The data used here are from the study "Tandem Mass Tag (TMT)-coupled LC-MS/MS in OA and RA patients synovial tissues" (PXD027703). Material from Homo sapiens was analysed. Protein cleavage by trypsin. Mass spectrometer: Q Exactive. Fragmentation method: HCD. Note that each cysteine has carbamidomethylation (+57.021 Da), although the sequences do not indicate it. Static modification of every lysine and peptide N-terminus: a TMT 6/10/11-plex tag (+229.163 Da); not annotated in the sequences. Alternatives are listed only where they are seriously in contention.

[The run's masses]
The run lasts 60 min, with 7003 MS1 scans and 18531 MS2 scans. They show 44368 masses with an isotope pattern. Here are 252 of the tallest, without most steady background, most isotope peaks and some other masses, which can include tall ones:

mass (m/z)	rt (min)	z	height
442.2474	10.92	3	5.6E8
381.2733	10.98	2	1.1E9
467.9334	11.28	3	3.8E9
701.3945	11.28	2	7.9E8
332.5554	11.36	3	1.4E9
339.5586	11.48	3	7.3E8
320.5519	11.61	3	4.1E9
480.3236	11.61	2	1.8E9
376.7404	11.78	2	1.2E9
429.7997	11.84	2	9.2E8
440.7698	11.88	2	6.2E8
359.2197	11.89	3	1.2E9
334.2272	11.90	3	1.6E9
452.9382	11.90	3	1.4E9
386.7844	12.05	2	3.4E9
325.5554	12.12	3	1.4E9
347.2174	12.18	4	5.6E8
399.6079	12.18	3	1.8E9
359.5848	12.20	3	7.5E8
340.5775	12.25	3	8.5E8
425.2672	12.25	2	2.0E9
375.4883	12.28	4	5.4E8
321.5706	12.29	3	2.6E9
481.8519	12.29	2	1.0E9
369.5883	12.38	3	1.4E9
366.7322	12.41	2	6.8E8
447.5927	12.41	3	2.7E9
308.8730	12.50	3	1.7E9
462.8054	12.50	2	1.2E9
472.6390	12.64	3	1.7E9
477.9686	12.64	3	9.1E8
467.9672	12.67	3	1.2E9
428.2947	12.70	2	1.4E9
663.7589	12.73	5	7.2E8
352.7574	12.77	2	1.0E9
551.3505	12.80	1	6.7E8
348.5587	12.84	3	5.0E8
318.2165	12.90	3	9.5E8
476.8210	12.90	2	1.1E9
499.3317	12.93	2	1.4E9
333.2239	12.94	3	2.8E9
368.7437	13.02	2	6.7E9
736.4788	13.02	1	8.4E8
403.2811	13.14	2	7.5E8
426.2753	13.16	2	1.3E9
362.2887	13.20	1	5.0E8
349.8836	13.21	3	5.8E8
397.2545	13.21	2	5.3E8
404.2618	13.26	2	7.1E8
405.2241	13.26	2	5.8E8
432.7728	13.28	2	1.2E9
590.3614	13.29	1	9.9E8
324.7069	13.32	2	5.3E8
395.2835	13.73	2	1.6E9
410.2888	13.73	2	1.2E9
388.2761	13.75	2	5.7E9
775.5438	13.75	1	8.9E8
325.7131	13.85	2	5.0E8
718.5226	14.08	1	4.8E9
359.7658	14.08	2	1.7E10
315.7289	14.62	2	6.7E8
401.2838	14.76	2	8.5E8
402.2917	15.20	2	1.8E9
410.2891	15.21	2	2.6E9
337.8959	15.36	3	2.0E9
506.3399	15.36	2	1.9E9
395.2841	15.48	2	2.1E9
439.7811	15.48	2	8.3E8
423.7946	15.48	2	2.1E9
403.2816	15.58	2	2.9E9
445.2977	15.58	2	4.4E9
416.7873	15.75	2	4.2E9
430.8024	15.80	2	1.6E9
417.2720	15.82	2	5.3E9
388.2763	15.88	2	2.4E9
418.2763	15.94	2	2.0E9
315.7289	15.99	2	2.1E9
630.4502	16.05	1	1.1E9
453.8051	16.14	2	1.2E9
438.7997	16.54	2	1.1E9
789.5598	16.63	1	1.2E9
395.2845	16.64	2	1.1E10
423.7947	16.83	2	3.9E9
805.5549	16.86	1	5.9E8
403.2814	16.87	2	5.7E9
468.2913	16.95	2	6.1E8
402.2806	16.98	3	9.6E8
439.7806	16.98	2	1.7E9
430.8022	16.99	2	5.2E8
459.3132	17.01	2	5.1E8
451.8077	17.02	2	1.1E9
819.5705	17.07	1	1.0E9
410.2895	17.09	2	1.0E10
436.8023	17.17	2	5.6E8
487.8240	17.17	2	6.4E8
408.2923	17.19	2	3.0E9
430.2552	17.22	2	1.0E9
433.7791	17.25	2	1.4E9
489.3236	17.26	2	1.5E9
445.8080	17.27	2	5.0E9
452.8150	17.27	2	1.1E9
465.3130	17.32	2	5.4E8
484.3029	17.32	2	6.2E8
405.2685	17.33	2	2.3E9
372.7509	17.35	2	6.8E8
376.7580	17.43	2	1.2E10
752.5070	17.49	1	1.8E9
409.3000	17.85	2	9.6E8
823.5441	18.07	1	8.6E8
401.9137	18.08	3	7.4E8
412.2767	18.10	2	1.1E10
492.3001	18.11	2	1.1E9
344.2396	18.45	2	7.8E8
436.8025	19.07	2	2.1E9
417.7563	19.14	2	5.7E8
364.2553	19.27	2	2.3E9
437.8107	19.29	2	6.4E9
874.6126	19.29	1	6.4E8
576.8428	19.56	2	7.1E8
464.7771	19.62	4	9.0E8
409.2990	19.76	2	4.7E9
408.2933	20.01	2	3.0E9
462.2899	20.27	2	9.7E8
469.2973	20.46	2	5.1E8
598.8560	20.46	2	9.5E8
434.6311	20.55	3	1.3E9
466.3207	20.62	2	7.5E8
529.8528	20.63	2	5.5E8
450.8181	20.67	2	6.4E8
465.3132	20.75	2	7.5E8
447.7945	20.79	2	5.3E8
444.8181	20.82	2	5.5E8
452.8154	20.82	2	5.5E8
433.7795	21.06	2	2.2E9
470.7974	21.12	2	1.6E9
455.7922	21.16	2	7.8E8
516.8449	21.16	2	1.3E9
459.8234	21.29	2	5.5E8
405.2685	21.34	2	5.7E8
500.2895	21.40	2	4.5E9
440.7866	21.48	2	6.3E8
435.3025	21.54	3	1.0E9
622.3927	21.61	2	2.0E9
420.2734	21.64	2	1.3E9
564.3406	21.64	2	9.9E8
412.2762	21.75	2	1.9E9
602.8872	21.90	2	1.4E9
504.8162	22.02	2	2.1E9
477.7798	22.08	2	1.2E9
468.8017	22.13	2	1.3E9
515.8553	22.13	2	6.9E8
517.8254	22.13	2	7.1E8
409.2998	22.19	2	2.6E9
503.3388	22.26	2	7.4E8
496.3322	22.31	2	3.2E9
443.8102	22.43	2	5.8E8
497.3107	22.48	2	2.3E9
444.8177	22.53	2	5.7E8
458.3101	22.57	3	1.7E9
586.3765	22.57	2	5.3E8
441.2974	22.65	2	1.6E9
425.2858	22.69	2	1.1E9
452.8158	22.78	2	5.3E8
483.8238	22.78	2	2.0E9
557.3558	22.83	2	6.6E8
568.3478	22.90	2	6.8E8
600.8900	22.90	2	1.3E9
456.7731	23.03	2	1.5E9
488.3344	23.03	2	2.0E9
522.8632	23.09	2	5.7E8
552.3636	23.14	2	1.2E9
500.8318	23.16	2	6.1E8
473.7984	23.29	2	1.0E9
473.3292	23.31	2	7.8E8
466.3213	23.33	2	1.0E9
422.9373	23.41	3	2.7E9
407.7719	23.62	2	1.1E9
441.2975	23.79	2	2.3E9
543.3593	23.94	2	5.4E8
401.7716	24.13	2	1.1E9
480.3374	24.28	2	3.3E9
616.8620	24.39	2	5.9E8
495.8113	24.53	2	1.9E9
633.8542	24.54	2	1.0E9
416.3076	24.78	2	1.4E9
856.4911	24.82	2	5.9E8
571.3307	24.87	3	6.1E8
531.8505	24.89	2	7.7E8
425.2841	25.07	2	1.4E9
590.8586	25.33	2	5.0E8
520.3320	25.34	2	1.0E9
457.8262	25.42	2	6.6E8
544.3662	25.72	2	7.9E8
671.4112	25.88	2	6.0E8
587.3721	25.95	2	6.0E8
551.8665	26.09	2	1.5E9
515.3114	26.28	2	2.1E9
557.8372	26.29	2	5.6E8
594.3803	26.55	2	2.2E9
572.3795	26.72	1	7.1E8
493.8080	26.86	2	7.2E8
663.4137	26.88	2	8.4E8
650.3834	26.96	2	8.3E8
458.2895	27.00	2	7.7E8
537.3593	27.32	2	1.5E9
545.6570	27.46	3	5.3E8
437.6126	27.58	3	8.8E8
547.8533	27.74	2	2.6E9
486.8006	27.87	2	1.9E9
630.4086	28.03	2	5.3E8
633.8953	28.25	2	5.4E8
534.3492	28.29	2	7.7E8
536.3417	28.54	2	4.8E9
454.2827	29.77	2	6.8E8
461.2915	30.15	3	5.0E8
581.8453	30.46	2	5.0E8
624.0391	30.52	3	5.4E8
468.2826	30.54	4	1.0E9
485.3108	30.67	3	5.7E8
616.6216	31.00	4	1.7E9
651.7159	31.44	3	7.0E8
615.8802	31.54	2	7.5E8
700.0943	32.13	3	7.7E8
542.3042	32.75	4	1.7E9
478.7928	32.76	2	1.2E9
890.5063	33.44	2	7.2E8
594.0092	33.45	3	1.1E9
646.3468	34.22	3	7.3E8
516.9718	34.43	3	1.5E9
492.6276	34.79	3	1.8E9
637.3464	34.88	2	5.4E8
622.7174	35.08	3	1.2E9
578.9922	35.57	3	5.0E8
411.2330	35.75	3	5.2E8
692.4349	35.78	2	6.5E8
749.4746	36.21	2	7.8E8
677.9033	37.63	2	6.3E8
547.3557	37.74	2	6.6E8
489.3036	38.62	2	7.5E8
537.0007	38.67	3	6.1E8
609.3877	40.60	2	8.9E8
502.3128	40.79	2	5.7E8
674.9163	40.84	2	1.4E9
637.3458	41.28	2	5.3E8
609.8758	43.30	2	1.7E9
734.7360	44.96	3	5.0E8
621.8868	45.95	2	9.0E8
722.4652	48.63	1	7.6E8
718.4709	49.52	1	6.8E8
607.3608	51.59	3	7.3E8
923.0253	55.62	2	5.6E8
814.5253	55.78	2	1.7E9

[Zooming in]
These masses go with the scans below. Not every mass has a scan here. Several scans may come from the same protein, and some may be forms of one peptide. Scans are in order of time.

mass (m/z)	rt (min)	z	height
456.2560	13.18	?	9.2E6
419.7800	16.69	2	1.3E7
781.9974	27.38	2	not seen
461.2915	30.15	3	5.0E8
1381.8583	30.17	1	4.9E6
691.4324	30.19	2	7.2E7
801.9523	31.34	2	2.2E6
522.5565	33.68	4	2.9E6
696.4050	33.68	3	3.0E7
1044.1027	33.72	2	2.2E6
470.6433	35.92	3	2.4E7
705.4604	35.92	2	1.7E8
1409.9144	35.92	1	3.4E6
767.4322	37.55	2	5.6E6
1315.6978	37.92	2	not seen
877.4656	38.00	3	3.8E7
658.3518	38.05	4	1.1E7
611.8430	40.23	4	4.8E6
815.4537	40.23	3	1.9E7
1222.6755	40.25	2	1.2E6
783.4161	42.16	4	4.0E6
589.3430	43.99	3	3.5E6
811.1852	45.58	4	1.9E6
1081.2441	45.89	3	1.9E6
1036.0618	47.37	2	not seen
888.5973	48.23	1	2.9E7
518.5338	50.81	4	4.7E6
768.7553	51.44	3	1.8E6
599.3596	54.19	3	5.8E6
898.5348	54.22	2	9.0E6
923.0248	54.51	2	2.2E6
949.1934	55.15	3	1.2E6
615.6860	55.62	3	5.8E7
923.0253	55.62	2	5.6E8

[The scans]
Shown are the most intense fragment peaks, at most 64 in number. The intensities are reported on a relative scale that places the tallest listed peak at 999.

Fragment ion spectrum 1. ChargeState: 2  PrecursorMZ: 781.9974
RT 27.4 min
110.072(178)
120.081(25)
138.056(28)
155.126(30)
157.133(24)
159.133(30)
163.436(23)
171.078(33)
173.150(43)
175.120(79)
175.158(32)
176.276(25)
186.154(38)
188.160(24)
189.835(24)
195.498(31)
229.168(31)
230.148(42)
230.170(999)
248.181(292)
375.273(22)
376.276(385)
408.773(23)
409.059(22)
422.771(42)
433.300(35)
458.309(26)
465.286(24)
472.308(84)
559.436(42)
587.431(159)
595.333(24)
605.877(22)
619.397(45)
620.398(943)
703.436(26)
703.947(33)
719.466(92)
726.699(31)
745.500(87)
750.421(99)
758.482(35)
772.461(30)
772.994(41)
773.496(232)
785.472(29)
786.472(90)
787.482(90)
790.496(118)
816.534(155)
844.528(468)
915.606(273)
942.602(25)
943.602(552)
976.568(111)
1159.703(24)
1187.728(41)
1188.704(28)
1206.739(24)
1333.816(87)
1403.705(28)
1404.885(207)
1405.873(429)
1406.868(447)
Proposed peptide: KGEAVPFK - 95%
Protein: Plasma membrane calcium-transporting ATPase 4 (ATP2B4, P23634)
Matched peaks:
  230.170 intact tag
  620.398 y3
  943.602 b5
  844.528 b4
  376.276 y1
  915.606 a5
  773.496 b3
  587.431 b1
  816.534 a4
  790.496 y5
  976.568 y7
  719.466 y4
  745.500 a3
  472.308 b5 2+
  422.771 b4 2+
  559.436 a1
  772.994 precursor-H2O 2+
  1187.728 b7
  120.081 imm. F

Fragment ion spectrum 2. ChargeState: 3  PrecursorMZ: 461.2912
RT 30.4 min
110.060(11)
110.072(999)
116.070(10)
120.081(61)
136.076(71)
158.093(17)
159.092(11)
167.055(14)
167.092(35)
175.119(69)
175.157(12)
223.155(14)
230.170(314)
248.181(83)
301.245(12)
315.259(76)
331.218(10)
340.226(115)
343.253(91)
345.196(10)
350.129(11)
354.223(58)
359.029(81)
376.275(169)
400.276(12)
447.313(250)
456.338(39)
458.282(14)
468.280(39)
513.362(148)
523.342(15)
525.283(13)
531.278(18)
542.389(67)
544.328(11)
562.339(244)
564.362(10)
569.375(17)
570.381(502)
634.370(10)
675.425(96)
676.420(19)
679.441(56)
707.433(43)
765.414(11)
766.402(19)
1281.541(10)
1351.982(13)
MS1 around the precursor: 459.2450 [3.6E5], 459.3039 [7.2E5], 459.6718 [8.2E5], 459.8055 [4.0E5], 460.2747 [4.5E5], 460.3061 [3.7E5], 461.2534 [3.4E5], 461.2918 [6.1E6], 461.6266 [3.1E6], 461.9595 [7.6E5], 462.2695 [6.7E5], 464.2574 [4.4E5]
Proposed peptide: ILGGHLDAK - 99%
Protein: Haptoglobin (HP, P00738) (or a close relative)
Matched peaks:
  110.072 imm. H
  570.381 b4
  230.170 intact tag
  447.313 y2
  562.339 y3
  376.275 y1
  513.362 b3
  675.425 y4
  343.253 b1
  315.259 a1
  542.389 a4
  354.223 b5 2+
  679.441 a5
  707.433 b5
  468.280 b7 2+
  456.338 b2
  544.328 y3-H2O

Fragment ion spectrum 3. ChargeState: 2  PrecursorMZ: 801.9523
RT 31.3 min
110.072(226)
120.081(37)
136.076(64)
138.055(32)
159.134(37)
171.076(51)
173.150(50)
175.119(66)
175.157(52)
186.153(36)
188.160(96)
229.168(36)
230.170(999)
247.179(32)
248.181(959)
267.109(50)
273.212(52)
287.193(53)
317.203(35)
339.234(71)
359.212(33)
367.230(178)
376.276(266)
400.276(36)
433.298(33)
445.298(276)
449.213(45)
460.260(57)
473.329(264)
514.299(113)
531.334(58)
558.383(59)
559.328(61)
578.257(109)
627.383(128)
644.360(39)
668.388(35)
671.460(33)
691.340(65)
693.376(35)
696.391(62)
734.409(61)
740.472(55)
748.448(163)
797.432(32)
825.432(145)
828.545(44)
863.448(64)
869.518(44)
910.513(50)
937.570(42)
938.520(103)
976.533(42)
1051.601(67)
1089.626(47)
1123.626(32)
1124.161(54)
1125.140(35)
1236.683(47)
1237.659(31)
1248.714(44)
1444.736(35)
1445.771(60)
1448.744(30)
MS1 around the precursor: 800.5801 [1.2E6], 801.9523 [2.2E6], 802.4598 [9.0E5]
Proposed peptide: HFLIECTPK - 90%
Protein: Tensin-3 (TNS3, Q68CZ2)
Matched peaks:
  230.170 intact tag
  376.276 y1
  473.329 y2
  110.072 imm. H
  367.230 b1
  627.383 b3
  514.299 b2
  339.234 a1
  863.448 y5
  734.409 y4
  740.472 b4
  1236.683 y8
  1089.626 y7
  869.518 b5
  976.533 y6
  120.081 imm. F

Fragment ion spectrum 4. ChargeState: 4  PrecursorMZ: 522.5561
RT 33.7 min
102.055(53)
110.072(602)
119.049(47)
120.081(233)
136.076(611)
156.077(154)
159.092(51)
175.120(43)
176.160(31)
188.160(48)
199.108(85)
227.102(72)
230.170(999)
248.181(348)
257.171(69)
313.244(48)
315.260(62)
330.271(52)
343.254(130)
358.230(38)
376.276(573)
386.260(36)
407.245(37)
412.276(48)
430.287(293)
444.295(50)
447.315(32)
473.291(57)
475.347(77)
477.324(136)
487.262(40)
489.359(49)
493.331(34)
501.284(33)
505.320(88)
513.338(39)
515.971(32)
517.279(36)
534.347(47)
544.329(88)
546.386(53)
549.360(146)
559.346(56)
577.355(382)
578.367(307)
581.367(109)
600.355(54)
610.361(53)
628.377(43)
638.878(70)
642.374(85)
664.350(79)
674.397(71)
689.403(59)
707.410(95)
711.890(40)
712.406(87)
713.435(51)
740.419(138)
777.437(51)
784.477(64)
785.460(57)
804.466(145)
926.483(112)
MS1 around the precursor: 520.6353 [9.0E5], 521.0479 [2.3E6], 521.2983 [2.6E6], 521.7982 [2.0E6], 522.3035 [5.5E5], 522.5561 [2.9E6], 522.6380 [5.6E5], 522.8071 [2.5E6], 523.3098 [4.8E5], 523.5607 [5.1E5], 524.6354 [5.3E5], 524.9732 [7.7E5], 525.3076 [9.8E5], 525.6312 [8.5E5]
Proposed peptide: LSFYADKPETTK - 99%
Protein: Alpha-1-acid glycoprotein 2 (ORM2, P19652)
Matched peaks:
  230.170 intact tag
  136.076 imm. Y
  376.276 y1
  577.355 b3
  578.367 y3
  430.287 b2
  120.081 imm. F
  549.360 a3
  804.466 y5
  740.419 b4
  477.324 y2
  343.254 b1
  926.483 b6
  581.367 y6 2+
  707.410 y4
  544.329 int(ADK)
  642.374 b7 2+
  199.108 int(PE-CO)
  227.102 int(PE)
  674.397 y8 2+
  638.878 y7 2+
  315.260 a1
  689.403 y4-H2O
  473.291 int(DK)
  559.346 b3-H2O
  102.055 imm. E
  412.276 b2-H2O

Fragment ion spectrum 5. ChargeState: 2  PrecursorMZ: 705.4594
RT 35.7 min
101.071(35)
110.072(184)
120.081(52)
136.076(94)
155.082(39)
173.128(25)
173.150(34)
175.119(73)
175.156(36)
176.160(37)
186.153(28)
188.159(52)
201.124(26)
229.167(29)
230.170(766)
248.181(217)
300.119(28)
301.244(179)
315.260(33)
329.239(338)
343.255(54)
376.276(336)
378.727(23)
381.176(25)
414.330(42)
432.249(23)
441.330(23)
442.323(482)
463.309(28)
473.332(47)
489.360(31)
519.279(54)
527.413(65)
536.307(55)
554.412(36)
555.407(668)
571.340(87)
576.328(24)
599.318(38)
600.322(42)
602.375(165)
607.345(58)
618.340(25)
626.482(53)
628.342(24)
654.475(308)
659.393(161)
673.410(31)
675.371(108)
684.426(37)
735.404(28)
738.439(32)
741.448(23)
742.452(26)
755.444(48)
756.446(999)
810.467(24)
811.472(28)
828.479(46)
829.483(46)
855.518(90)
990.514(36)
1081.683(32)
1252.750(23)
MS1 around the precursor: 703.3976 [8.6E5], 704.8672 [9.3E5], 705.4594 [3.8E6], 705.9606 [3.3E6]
Proposed peptide: VLLVPGPEK - 99%
Protein: Synaptic vesicle membrane protein VAT-1 homolog (VAT1, Q99536)
Matched peaks:
  756.446 y5
  230.170 intact tag
  555.407 b3
  442.323 b2
  329.239 b1
  376.276 y1
  654.475 b4
  301.244 a1
  602.375 y3
  659.393 y4
  855.518 y6
  527.413 a3
  626.482 a4
  414.330 a2
  155.082 int(PG)
  1081.683 y8
  738.439 y5-H2O
  381.176 int(PGPE)
  378.727 y5 2+

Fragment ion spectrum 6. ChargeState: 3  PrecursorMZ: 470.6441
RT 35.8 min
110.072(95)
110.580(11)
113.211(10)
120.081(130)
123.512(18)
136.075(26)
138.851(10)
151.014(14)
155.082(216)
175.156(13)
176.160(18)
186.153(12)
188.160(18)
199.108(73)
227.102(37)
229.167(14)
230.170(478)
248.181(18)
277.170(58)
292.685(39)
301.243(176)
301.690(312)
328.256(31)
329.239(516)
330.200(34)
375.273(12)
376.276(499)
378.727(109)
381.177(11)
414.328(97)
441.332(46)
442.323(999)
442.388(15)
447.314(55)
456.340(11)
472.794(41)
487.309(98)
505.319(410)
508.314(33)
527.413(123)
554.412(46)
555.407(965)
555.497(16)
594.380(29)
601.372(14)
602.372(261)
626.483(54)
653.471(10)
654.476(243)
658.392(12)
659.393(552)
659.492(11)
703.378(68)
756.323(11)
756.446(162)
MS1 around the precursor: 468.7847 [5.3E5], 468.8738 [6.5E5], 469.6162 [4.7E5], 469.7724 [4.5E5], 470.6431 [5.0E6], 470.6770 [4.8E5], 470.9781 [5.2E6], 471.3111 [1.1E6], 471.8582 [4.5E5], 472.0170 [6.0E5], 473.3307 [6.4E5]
The same neutral mass as scan 5, in a different charge state and at about the same time. The peaks in common include scan 5's b2, b3, b4, y1, y3, y4, y5 and y5 2+.
Proposed peptide: VLLVPGPEK - 99%
Protein: Synaptic vesicle membrane protein VAT-1 homolog (VAT1, Q99536)
Matched peaks:
  442.323 b2
  555.407 b3
  659.393 y4
  329.239 b1
  376.276 y1
  230.170 intact tag
  505.319 y2
  301.690 y3 2+
  602.372 y3
  654.476 b4
  155.082 int(PG)
  301.243 a1
  756.446 y5
  527.413 a3
  378.727 y5 2+
  487.309 y2-H2O
  414.328 a2
  199.108 int(PE-CO)
  626.483 a4
  292.685 y3-H2O 2+
  227.102 int(PE)
  330.200 y4 2+
  381.177 int(PGPE)

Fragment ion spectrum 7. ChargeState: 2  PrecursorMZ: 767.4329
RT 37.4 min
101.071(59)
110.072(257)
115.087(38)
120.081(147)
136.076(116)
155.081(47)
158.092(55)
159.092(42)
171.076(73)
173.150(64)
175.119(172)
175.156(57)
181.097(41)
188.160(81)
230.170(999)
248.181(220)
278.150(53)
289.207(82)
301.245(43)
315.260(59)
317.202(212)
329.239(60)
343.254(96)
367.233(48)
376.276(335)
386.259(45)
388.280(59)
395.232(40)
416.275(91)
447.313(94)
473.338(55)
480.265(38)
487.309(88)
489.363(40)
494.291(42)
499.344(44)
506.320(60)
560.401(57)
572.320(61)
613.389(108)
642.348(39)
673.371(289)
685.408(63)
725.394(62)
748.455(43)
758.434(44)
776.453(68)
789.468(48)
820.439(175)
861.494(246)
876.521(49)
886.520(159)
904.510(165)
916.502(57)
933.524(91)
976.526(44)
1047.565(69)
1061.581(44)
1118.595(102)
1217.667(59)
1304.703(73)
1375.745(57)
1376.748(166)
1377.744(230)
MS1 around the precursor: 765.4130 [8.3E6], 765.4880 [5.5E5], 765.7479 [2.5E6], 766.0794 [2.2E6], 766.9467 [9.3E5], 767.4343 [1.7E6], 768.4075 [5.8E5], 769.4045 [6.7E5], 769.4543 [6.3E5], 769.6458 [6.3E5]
Proposed peptide: SVAADFIQQGIR - 99%
Protein: Dehydrogenase/reductase SDR family member 6 (BDH2, Q9BUT1)
Matched peaks:
  230.170 intact tag
  673.371 b5
  861.494 y7
  317.202 b1
  820.439 b6
  175.119 y1
  120.081 imm. F
  1118.595 y10
  416.275 b2
  933.524 b7
  487.309 b3
  289.207 a1
  1047.565 y9
  388.280 a2
  1217.667 y11
  101.071 imm. Q
  158.092 y1-NH3
  1061.581 b8
  758.434 precursor-H2O 2+
  976.526 y8

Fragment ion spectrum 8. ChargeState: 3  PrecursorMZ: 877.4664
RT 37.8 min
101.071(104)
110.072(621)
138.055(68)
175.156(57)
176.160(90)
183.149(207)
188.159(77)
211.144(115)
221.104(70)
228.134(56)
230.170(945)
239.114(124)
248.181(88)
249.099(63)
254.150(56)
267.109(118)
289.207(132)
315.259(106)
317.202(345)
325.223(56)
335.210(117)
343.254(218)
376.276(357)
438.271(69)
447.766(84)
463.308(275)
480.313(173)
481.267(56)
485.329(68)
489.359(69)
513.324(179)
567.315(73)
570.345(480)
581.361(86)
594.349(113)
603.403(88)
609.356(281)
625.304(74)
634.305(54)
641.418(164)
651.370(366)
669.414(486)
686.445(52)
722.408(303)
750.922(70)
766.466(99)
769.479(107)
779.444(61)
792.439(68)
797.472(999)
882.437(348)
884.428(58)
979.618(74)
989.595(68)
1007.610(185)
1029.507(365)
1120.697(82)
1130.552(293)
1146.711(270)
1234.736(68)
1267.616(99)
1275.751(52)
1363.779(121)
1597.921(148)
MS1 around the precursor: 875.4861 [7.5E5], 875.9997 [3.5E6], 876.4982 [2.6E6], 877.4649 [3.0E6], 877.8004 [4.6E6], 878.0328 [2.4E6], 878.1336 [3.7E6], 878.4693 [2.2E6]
Proposed peptide: SPVGVQPILNEHTFCAGMSK - 99%
Protein: Haptoglobin (HP, P00738)
Matched peaks:
  797.472 b6
  230.170 intact tag
  110.072 imm. H
  669.414 b5
  570.345 b4
  651.370 y4
  1029.507 y7
  376.276 y1
  882.437 y6
  317.202 b1
  722.408 y5
  1130.552 y8
  463.308 y2
  183.149 int(PI-CO)
  1007.610 b8
  513.324 b3
  641.418 a5
  289.207 a1
  239.114 int(HT)
  1363.779 b11
  267.109 int(EH)
  211.144 int(PI)
  594.349 y3
  769.479 a6
  101.071 imm. Q
  1267.616 y9
  1120.697 b9
  979.618 a8
  625.304 y9-H2O 2+
  567.315 int(PILNE)
  221.104 int(HT-H2O)
  750.922 b12 2+
  438.271 int(VQPI)
  989.595 b8-H2O
  792.439 b13-H2O 2+
  485.329 a3
  1234.736 b10
  249.099 int(EH-H2O)
  228.134 int(VQ)
  254.150 int(PVG)
  634.305 y9 2+

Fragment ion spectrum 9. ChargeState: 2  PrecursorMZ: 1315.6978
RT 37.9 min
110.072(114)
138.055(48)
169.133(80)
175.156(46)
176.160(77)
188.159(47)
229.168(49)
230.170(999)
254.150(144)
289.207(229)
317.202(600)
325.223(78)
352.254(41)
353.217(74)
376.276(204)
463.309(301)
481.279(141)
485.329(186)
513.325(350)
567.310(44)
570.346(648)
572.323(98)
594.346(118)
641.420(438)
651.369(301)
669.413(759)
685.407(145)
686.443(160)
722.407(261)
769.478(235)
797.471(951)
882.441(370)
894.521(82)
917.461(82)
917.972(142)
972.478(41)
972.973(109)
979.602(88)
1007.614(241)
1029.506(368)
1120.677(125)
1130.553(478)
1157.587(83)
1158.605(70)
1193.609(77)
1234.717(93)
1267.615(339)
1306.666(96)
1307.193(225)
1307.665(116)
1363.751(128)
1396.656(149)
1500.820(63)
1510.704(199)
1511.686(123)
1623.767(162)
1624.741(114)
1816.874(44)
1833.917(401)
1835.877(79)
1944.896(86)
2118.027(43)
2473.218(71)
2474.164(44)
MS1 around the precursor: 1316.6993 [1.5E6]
Same neutral mass as scan 8, at another charge and at about the same time. Shared peaks include scan 8's y2, y3, y4, y5, y6, y7, y8 and y9.
Proposed peptide: SPVGVQPILNEHTFCAGMSK - 99%
Protein: Haptoglobin (HP, P00738)
Matched peaks:
  230.170 intact tag
  797.471 b6
  669.413 b5
  570.346 b4
  317.202 b1
  1130.553 y8
  641.420 a5
  1833.917 y14
  882.441 y6
  1029.506 y7
  513.325 b3
  1267.615 y9
  651.369 y4
  463.309 y2
  722.407 y5
  1007.614 b8
  769.478 a6
  289.207 a1
  1307.193 precursor-NH3 2+
  376.276 y1
  1510.704 y11
  485.329 a3
  1623.767 y12
  1396.656 y10
  254.150 int(PVG)
  481.279 int(PVGVQ)
  1120.677 b9
  594.346 y3
  110.072 imm. H
  972.973 y15-NH3 2+
  1234.717 b10
  1157.587 y19 2+
  894.521 b7
  917.461 y14 2+
  353.217 int(PVGV)
  1500.820 b12
  567.310 int(PILNE)
  1816.874 y14-NH3
  972.478 y15-H2O 2+

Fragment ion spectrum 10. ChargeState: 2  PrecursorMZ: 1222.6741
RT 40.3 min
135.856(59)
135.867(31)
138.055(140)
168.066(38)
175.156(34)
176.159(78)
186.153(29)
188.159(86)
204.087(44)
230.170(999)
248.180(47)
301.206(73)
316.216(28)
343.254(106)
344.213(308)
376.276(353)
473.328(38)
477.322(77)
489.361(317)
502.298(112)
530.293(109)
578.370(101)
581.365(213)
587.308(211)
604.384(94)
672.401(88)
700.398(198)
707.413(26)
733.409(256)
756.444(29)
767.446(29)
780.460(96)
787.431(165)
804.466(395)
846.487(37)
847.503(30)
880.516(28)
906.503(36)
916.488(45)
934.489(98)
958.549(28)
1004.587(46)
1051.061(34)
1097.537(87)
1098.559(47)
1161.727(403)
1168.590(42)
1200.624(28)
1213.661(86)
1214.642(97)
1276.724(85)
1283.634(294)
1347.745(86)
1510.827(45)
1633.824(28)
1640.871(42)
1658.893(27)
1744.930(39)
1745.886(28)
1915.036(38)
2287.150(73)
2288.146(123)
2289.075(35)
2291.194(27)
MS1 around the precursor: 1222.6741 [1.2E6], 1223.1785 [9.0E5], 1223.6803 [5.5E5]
Against scan 4, the neutral mass is about 357.14 Da heavier. Recurring here: scan 4's y1, y2, y3, y4 and y5. Shifted by that mass: that scan's b1 to 700.398 (b4 here), b2 to 787.431 (b5 here), b3 to 934.489 (b6 here), b6 to 1283.634 (b9 here).
Proposed peptide: NWGLSFYADKPETTK - 99%
Protein: Alpha-1-acid glycoprotein 2 (ORM2, P19652)
Matched peaks:
  230.170 intact tag
  1161.727 y6
  804.466 y5
  376.276 y1
  344.213 b1
  1283.634 b9
  587.308 b3
  700.398 b4
  787.431 b5
  502.298 a2
  530.293 b2
  578.370 y3
  934.489 b6
  672.401 a4
  1213.661 precursor-H2O 2+
  477.322 y2
  1510.827 y9
  916.488 b6-H2O
  1640.871 b10
  1168.590 b8
  1744.930 y11
  1915.036 y13
  906.503 a6
  1051.061 y14 2+
  316.216 a1
  707.413 y4

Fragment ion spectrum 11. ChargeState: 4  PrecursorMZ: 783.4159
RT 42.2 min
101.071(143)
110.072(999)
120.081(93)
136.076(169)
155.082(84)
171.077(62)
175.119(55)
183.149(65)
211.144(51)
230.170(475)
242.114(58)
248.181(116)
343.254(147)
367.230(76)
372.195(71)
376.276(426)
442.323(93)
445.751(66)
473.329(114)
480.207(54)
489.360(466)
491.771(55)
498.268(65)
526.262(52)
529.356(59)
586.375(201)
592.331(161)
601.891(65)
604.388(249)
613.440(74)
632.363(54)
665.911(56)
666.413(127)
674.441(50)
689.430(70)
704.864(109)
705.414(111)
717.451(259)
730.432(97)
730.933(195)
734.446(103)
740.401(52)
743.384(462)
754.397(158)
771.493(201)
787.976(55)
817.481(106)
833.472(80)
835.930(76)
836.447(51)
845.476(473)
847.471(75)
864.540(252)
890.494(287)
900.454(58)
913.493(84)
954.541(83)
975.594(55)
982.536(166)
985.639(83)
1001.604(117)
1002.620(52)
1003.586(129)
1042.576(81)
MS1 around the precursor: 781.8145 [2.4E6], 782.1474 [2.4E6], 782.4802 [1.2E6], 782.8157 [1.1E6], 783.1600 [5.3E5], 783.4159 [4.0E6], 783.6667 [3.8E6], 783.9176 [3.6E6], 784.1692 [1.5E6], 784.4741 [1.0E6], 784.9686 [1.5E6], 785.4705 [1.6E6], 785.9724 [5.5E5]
Proposed peptide: LVSGMQHPGSAGGVYETTQHFIDIK - 99%
Protein: Protein ERGIC-53 (LMAN1, P49257)
Matched peaks:
  110.072 imm. H
  230.170 intact tag
  845.476 b6
  489.360 y2
  376.276 y1
  864.540 y5
  604.388 y3
  586.375 b4
  136.076 imm. Y
  982.536 b7
  754.397 b14 2+
  343.254 b1
  101.071 imm. Q
  1001.604 y6
  704.864 b13 2+
  817.481 a6
  442.323 b2
  120.081 imm. F
  155.082 int(PG)
  954.541 a7
  835.930 b15 2+
  529.356 b3
  900.454 b16 2+
  242.114 int(PGS)
  491.771 b7 2+

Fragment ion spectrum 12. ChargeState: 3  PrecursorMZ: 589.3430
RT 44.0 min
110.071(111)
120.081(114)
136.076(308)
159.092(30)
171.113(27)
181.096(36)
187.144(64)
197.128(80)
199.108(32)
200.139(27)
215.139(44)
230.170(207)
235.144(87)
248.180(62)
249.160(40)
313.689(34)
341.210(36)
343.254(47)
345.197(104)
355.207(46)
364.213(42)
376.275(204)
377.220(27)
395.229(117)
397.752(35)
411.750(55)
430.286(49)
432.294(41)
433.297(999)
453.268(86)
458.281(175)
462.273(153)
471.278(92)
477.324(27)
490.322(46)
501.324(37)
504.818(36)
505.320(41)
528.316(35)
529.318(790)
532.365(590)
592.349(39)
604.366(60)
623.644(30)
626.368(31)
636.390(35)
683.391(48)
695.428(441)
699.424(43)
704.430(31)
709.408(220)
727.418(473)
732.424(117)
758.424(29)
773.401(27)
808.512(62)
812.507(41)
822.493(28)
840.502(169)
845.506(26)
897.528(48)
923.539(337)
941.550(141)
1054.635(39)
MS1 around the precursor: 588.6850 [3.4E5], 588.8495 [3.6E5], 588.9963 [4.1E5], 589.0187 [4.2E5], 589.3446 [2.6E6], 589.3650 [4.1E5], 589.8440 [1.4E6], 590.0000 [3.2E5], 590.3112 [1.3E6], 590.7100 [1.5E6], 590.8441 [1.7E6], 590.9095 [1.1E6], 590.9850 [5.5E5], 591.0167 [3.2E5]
Proposed peptide: not identified

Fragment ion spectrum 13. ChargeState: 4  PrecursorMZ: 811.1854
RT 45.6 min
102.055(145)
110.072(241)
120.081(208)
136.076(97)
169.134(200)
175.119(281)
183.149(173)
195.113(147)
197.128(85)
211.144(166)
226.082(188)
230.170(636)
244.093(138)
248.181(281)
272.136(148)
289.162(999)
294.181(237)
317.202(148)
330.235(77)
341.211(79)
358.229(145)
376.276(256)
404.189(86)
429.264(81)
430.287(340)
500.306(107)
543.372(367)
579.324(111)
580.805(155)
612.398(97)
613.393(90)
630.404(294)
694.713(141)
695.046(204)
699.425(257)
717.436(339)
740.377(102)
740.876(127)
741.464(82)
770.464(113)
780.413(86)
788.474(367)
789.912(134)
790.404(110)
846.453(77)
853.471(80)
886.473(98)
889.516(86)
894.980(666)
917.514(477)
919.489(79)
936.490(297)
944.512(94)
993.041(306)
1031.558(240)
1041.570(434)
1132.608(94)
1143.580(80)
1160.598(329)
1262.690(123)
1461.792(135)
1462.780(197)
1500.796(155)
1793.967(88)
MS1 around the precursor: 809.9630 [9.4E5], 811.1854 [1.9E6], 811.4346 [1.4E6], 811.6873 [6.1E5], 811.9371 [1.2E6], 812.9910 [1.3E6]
Proposed peptide: SLLSSAENEPPVPLVSNWRPPQPIN[+0.9840]NR - 99%
Protein: Carbonic anhydrase 3 (CA3, P07451)
Matched peaks:
  289.162 y2
  894.980 y15 2+
  230.170 intact tag
  917.514 b7
  1041.570 y18 2+
  543.372 b3
  788.474 b6
  430.287 b2
  717.436 b5
  1160.598 b9
  993.041 y17 2+
  936.490 y8
  630.404 b4
  175.119 y1
  699.425 b5-H2O
  1031.558 b8
  294.181 int(PPV)
  695.046 y18 3+ 13C
  169.134 int(PV-CO)
  226.082 int(EN-H2O)
  183.149 int(PL-CO)
  211.144 int(PL)
  272.136 y2-NH3
  317.202 b1
  195.113 int(PP)
  102.055 imm. E
  694.713 y18 3+
  244.093 int(EN)
  789.912 y13 2+
  740.876 y12 2+ 13C
  770.464 b6-H2O
  740.377 y12 2+
  886.473 y15-NH3 2+
  612.398 b4-H2O
  1132.608 a9
  944.512 y16 2+
  889.516 a7
  404.189 y3
  197.128 int(PV)
  1143.580 b9-NH3
  846.453 y14 2+

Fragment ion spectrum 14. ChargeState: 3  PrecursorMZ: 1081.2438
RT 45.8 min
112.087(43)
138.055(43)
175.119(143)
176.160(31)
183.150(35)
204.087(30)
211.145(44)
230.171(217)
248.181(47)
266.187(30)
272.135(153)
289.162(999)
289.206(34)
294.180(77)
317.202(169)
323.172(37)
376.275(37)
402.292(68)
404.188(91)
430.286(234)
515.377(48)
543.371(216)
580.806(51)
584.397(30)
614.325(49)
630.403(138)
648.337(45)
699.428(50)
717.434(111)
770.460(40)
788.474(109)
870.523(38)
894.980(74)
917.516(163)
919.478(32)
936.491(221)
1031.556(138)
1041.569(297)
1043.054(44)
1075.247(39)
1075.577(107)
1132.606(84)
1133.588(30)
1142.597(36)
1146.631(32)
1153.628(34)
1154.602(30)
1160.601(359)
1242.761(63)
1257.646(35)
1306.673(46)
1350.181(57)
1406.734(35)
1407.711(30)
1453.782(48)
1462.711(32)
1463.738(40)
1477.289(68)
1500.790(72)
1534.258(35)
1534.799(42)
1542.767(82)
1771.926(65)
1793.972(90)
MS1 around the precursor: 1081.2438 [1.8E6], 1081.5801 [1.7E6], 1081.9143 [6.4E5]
Same neutral mass as scan 13, in a different charge state and at about the same time. Shared peaks include scan 13's b8, b9, y1, y2, y3, y8, y15 2+ and y18 2+.
Proposed peptide: SLLSSAENEPPVPLVSNWRPPQPIN[+0.9840]NR - 99%
Protein: Carbonic anhydrase 3 (CA3, P07451)
Matched peaks:
  289.162 y2
  1160.601 b9
  1041.569 y18 2+
  430.286 b2
  936.491 y8
  230.171 intact tag
  543.371 b3
  317.202 b1
  917.516 b7
  272.135 y2-NH3
  175.119 y1
  630.403 b4
  1031.556 b8
  717.434 b5
  788.474 b6
  1075.577 precursor-NH3 3+
  404.188 y3
  1132.606 a9
  294.180 int(PPV)
  894.980 y15 2+
  1477.289 b25 2+
  402.292 a2
  1771.926 y15-NH3
  1350.181 y24 2+
  699.428 b5-H2O
  614.325 y5
  1453.782 b12
  515.377 a3
  1306.673 y23 2+
  648.337 int(PPQPIN[+0.9840])
  211.145 int(PL)
  112.087 imm. R-NH3
  770.460 b6-H2O
  1075.247 precursor-H2O 3+
  323.172 int(PPQ)
  1142.597 b9-H2O
  1406.734 y25 2+
  1257.646 b10
  183.150 int(PL-CO)
  289.206 a1
  1153.628 b19 2+
  1462.711 y12-NH3
  1154.602 y20-NH3 2+

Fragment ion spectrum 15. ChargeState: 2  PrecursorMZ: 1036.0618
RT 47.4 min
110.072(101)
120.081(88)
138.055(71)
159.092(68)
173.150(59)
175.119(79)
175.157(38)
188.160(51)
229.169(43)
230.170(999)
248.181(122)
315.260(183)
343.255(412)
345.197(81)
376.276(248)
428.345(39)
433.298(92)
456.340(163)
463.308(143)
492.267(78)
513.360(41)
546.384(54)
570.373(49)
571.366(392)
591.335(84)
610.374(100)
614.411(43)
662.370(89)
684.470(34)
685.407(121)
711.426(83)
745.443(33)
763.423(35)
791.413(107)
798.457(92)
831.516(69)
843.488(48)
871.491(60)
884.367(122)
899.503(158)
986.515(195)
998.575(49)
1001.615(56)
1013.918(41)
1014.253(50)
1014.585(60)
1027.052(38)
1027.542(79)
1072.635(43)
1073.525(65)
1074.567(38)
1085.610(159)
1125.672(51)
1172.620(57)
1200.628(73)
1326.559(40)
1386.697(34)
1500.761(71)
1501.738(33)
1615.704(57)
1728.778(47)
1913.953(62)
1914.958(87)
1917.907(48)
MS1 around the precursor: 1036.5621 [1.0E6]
Proposed peptide: LLDNWDSVTSTFSK - 99%
Protein: Apolipoprotein A-I (APOA1, P02647)
Matched peaks:
  230.170 intact tag
  343.255 b1
  571.366 b3
  376.276 y1
  986.515 b6
  315.260 a1
  456.340 b2
  1085.610 y8
  899.503 y6
  463.308 y2
  685.407 b4
  610.374 y3
  798.457 y5
  120.081 imm. F
  711.426 y4
  1027.542 precursor-NH3 2+
  1200.628 y9
  1500.761 y11
  159.092 imm. W
  871.491 b5
  1172.620 b8
  998.575 y7
  843.488 a5
  428.345 a2
  1027.052 precursor-H2O 2+
  1386.697 y10

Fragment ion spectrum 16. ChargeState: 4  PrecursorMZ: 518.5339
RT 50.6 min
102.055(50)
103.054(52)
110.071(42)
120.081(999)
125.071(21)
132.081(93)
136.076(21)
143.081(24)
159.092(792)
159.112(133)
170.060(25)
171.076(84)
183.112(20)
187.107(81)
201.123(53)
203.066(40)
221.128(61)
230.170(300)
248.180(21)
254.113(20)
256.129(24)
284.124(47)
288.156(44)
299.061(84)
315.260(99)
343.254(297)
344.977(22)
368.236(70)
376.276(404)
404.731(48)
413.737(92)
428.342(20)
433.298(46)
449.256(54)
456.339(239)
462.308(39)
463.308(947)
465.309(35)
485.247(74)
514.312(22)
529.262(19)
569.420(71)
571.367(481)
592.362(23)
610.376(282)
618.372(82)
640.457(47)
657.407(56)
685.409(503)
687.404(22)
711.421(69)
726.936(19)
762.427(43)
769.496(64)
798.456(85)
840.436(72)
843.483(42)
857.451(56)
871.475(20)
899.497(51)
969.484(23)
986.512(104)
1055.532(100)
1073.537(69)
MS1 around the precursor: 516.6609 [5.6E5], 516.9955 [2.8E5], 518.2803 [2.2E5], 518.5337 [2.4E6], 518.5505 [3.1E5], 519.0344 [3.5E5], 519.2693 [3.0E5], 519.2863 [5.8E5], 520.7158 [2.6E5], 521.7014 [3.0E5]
Same neutral mass as scan 15, in a different charge state, but 3 min later. Shared peaks include scan 15's b4, b6, y1, y2, y3, y4, y5 and y6.
Proposed peptide: LLDNWDSVTSTFSK - 99%
Protein: Apolipoprotein A-I (APOA1, P02647)
Matched peaks:
  120.081 imm. F
  463.308 y2
  159.092 imm. W
  685.409 b4
  571.367 b3
  376.276 y1
  230.170 intact tag
  343.254 b1
  610.376 y3
  456.339 b2
  159.112 int(SV-CO)
  986.512 b6
  1055.532 b7-H2O
  315.260 a1
  798.456 y5
  187.107 int(SV)
  1073.537 b7
  711.421 y4
  201.123 int(VT)
  899.497 y6
  288.156 int(SVT)
  203.066 int(DS)
  592.362 y3-H2O
  969.484 b6-NH3
  428.342 a2
  183.112 int(VT-H2O)

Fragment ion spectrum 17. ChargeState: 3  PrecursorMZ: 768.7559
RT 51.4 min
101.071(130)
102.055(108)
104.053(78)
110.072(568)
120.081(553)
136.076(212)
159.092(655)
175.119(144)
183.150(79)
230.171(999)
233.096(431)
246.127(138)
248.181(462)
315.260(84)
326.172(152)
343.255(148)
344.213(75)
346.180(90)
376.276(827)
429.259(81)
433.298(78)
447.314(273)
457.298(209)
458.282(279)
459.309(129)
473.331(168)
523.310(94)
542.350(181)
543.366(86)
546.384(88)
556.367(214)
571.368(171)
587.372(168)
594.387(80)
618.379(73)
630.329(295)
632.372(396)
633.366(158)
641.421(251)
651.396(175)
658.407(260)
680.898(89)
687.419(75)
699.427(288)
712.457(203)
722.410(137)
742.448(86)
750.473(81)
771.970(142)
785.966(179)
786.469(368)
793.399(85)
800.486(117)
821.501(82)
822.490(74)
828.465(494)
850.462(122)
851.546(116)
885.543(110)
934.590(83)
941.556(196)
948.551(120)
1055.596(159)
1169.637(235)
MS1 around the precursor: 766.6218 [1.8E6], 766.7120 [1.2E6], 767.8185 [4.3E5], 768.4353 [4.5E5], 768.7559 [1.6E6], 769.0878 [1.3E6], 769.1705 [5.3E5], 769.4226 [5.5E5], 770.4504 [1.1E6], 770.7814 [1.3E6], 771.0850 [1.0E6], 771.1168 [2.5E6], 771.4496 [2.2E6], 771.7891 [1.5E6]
Proposed peptide: LDLQEINNWVQAQM[+15.9949]K - 99%
Protein: Pigment epithelium-derived factor (SERPINF1, P36955)
Matched peaks:
  230.171 intact tag
  376.276 y1
  159.092 imm. W
  828.465 b5
  786.469 y5-CH4SO
  699.427 b4
  458.282 b2
  658.407 y4-CH4SO
  1169.637 b8
  941.556 b6
  571.368 b3
  587.372 y3-CH4SO
  1055.596 b7
  343.255 b1
  722.410 y4
  101.071 imm. Q
  850.462 y5
  885.543 y6-CH4SO
  102.055 imm. E
  523.310 y2
  543.366 a3
  315.260 a1
  104.053 imm. M

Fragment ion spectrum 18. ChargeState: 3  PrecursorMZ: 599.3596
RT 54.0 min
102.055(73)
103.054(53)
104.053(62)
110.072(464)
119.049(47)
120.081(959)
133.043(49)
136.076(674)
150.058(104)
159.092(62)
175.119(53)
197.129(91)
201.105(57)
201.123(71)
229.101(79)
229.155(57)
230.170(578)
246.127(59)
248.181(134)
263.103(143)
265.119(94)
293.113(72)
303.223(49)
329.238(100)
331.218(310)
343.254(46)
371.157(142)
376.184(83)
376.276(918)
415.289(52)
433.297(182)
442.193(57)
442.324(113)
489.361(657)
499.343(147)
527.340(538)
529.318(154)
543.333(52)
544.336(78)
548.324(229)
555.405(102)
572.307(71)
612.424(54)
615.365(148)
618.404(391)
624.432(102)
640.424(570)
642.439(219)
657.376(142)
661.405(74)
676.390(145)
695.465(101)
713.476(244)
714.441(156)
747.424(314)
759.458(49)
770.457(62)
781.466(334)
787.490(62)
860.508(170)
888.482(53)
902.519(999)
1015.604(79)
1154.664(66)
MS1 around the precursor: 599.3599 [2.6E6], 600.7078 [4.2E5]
Proposed peptide: TPVLFDIYEIK - 99%
Protein: Annexin A11 (ANXA11, P50995)
Matched peaks:
  902.519 b6
  120.081 imm. F
  376.276 y1
  136.076 imm. Y
  489.361 y2
  230.170 intact tag
  640.424 b4
  527.340 b3
  618.404 y3
  781.466 y4
  331.218 b1
  499.343 a3
  676.390 y9-NH3 2+
  263.103 int(FD)
  265.119 int(YE-CO)
  197.129 int(PV)
  376.184 int(LFD)
  1015.604 b7
  102.055 imm. E
  293.113 int(YE)
  572.307 int(PVLFD)
  787.490 b5
  303.223 a1

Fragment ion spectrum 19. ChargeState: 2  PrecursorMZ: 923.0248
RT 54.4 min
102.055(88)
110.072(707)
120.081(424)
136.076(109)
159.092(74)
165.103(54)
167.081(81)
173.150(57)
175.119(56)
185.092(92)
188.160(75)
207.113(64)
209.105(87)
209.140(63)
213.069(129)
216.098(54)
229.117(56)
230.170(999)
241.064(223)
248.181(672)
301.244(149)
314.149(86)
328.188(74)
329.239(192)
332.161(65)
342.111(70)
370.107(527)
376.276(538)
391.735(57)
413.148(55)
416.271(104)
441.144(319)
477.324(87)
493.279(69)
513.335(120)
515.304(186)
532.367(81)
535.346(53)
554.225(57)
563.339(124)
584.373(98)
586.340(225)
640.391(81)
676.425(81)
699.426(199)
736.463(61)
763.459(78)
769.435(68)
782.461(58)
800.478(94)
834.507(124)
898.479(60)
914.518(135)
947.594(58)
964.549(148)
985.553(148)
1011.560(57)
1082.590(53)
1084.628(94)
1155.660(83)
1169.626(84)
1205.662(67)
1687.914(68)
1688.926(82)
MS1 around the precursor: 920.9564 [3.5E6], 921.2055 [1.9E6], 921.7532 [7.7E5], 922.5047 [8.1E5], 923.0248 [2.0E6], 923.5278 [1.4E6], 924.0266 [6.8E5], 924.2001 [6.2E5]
Proposed peptide: VSFLSALEEYTK - 99%
Protein: Apolipoprotein A-I (APOA1, P02647)
Matched peaks:
  230.170 intact tag
  376.276 y1
  120.081 imm. F
  329.239 b1
  301.244 a1
  914.518 precursor-NH3 2+
  563.339 b3
  136.076 imm. Y
  416.271 b2
  102.055 imm. E
  477.324 y2
  1169.626 y8
  676.425 b4
  640.391 y3
  763.459 b5
  769.435 y4
  1205.662 b9
  898.479 y5
  1011.560 y6
  535.346 a3
  1082.590 y7

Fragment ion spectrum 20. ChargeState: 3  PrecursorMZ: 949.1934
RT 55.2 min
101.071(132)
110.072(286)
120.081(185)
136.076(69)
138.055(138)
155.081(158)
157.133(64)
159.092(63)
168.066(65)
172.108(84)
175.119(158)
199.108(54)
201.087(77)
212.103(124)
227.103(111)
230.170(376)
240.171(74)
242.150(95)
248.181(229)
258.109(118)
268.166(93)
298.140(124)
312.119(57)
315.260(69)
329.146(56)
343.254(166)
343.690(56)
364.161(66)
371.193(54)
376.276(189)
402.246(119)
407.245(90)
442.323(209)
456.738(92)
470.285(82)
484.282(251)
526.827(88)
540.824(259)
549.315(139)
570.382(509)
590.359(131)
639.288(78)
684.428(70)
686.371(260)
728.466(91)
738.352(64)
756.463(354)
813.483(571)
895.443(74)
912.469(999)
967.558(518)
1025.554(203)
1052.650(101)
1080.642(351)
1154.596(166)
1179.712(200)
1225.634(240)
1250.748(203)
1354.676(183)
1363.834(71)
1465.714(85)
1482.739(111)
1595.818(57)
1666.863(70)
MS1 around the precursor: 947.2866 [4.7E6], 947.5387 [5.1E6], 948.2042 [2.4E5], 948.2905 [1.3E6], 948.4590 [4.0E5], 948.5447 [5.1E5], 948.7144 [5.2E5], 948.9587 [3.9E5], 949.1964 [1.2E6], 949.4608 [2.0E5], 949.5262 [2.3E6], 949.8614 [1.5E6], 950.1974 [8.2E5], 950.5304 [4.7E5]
Proposed peptide: LVQWGPGLVALQEAEIPEHFGAVR - 99%
Protein: Echinoderm microtubule-associated protein-like 3 (EML3, Q32P44)
Matched peaks:
  912.469 y8
  813.483 b5
  967.558 b7
  570.382 b3
  230.170 intact tag
  756.463 b4
  1080.642 b8
  110.072 imm. H
  686.371 y6
  1225.634 y11
  442.323 b2
  1025.554 y9
  1250.748 b10
  1179.712 b9
  120.081 imm. F
  1354.676 y12
  343.254 b1
  1154.596 y10
  155.081 int(GP)
  175.119 y1
  549.315 y5
  101.071 imm. Q
  212.103 int(GPG)
  402.246 y4
  258.109 int(QE)
  227.103 int(PE)
  1482.739 y13
  1052.650 a8
  242.150 int(LQ)
  268.166 int(PGL)
  456.738 y8 2+
  728.466 a4
  1465.714 y13-NH3
  639.288 int(PEHFGA)
  201.087 int(EA)
  895.443 y8-NH3
  1363.834 b11
  1666.863 y15
  315.260 a1
  364.161 int(PEH)
  159.092 imm. W
  1595.818 y14
  329.146 int(QEA)
  343.690 y6 2+
  371.193 int(LQE)
  199.108 int(PE-CO)

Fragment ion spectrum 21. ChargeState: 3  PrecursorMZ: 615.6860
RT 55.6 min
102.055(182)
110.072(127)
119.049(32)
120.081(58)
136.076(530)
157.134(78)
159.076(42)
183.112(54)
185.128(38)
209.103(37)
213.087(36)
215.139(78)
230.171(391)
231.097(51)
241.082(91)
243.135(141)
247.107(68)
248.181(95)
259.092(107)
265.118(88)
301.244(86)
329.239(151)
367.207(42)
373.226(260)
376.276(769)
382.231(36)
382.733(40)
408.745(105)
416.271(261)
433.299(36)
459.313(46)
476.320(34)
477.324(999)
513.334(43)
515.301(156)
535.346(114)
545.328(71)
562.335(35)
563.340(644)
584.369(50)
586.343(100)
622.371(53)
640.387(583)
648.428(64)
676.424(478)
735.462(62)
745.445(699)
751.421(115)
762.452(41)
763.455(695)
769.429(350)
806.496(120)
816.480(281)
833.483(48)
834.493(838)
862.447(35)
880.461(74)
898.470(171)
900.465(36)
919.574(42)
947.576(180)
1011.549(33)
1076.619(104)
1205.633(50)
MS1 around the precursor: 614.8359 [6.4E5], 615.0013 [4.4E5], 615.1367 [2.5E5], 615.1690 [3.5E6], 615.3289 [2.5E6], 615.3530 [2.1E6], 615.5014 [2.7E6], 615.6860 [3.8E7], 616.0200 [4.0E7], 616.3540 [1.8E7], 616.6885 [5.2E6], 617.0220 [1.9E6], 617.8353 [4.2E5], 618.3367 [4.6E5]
The same neutral mass as scan 19, at another charge. The peaks in common include that scan's b4, b5, y1, y2, y3, y4, y5 and y6.
Proposed peptide: VSFLSALEEYTK - 99%
Protein: Apolipoprotein A-I (APOA1, P02647)
Matched peaks:
  477.324 y2
  834.493 b6
  376.276 y1
  745.445 b5-H2O
  763.455 b5
  563.340 b3
  640.387 y3
  136.076 imm. Y
  676.424 b4
  230.171 intact tag
  769.429 y4
  816.480 b6-H2O
  416.271 b2
  102.055 imm. E
  947.576 b7
  898.470 y5
  329.239 b1
  243.135 int(LE)
  806.496 a6
  751.421 y4-H2O
  535.346 a3
  259.092 int(EE)
  1076.619 b8
  241.082 int(EE-H2O)
  265.118 int(YT)
  301.244 a1
  215.139 int(LE-CO)
  157.134 int(AL-CO)
  880.461 y5-H2O
  545.328 b3-H2O
  247.107 int(YT-H2O)
  648.428 a4
  735.462 a5
  120.081 imm. F
  622.371 y3-H2O
  231.097 int(EE-CO)
  459.313 y2-H2O
  159.076 int(SA)
  185.128 int(AL)
  1011.549 y6

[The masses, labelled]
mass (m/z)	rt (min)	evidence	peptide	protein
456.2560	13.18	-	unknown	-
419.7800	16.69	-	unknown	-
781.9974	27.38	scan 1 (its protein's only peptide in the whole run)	KGEAVPFK	ATP2B4 (rests on one peptide)
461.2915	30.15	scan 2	ILGGHLDAK	HP (or a close relative)
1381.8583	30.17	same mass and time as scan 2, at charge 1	ILGGHLDAK	HP (or a close relative)
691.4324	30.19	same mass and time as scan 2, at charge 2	ILGGHLDAK	HP (or a close relative)
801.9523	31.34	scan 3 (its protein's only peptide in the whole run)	HFLIECTPK	TNS3 (rests on one peptide)
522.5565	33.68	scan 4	LSFYADKPETTK	ORM2
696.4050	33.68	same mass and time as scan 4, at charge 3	LSFYADKPETTK	ORM2
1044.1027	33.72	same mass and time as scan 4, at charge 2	LSFYADKPETTK	ORM2
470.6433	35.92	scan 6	VLLVPGPEK	VAT1
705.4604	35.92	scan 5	VLLVPGPEK	VAT1
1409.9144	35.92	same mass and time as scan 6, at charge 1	VLLVPGPEK	VAT1
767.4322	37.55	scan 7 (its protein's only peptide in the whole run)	SVAADFIQQGIR	BDH2 (rests on one peptide)
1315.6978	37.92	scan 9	SPVGVQPILNEHTFCAGMSK	HP
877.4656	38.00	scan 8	SPVGVQPILNEHTFCAGMSK	HP
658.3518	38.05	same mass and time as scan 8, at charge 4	SPVGVQPILNEHTFCAGMSK	HP
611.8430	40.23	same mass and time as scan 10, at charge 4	NWGLSFYADKPETTK	ORM2
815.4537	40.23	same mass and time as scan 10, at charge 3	NWGLSFYADKPETTK	ORM2
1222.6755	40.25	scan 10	NWGLSFYADKPETTK	ORM2
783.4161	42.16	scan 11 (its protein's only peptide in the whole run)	LVSGMQHPGSAGGVYETTQHFIDIK	LMAN1 (rests on one peptide)
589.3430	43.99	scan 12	unknown	-
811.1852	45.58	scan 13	SLLSSAENEPPVPLVSNWRPPQPIN[+0.9840]NR	CA3
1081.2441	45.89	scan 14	SLLSSAENEPPVPLVSNWRPPQPIN[+0.9840]NR	CA3
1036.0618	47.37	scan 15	LLDNWDSVTSTFSK	APOA1
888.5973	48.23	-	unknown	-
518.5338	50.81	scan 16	LLDNWDSVTSTFSK	APOA1
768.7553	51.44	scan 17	LDLQEINNWVQAQM[+15.9949]K	SERPINF1
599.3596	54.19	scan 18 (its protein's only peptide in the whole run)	TPVLFDIYEIK	ANXA11 (rests on one peptide)
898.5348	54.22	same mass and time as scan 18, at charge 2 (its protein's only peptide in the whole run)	TPVLFDIYEIK	ANXA11 (rests on one peptide)
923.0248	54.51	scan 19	VSFLSALEEYTK	APOA1
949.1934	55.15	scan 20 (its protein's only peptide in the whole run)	LVQWGPGLVALQEAEIPEHFGAVR	EML3 (rests on one peptide)
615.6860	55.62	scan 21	VSFLSALEEYTK	APOA1
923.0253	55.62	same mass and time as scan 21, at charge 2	VSFLSALEEYTK	APOA1

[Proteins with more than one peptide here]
- Scans 2, 8 and 9: 2 peptides of Haptoglobin (HP, P00738). These scans cover residues 162-170 and 326-345 of its 406 residues. 1 of the peptides could also come from a close relative.
- Scans 4 and 10: 2 peptides of Alpha-1-acid glycoprotein 2 (ORM2, P19652). These scans cover residues 139-153 of its 201 residues.
- Scans 15, 16, 19 and 21: 2 peptides of Apolipoprotein A-I (APOA1, P02647). These scans cover residues 70-83 and 251-262 of its 267 residues.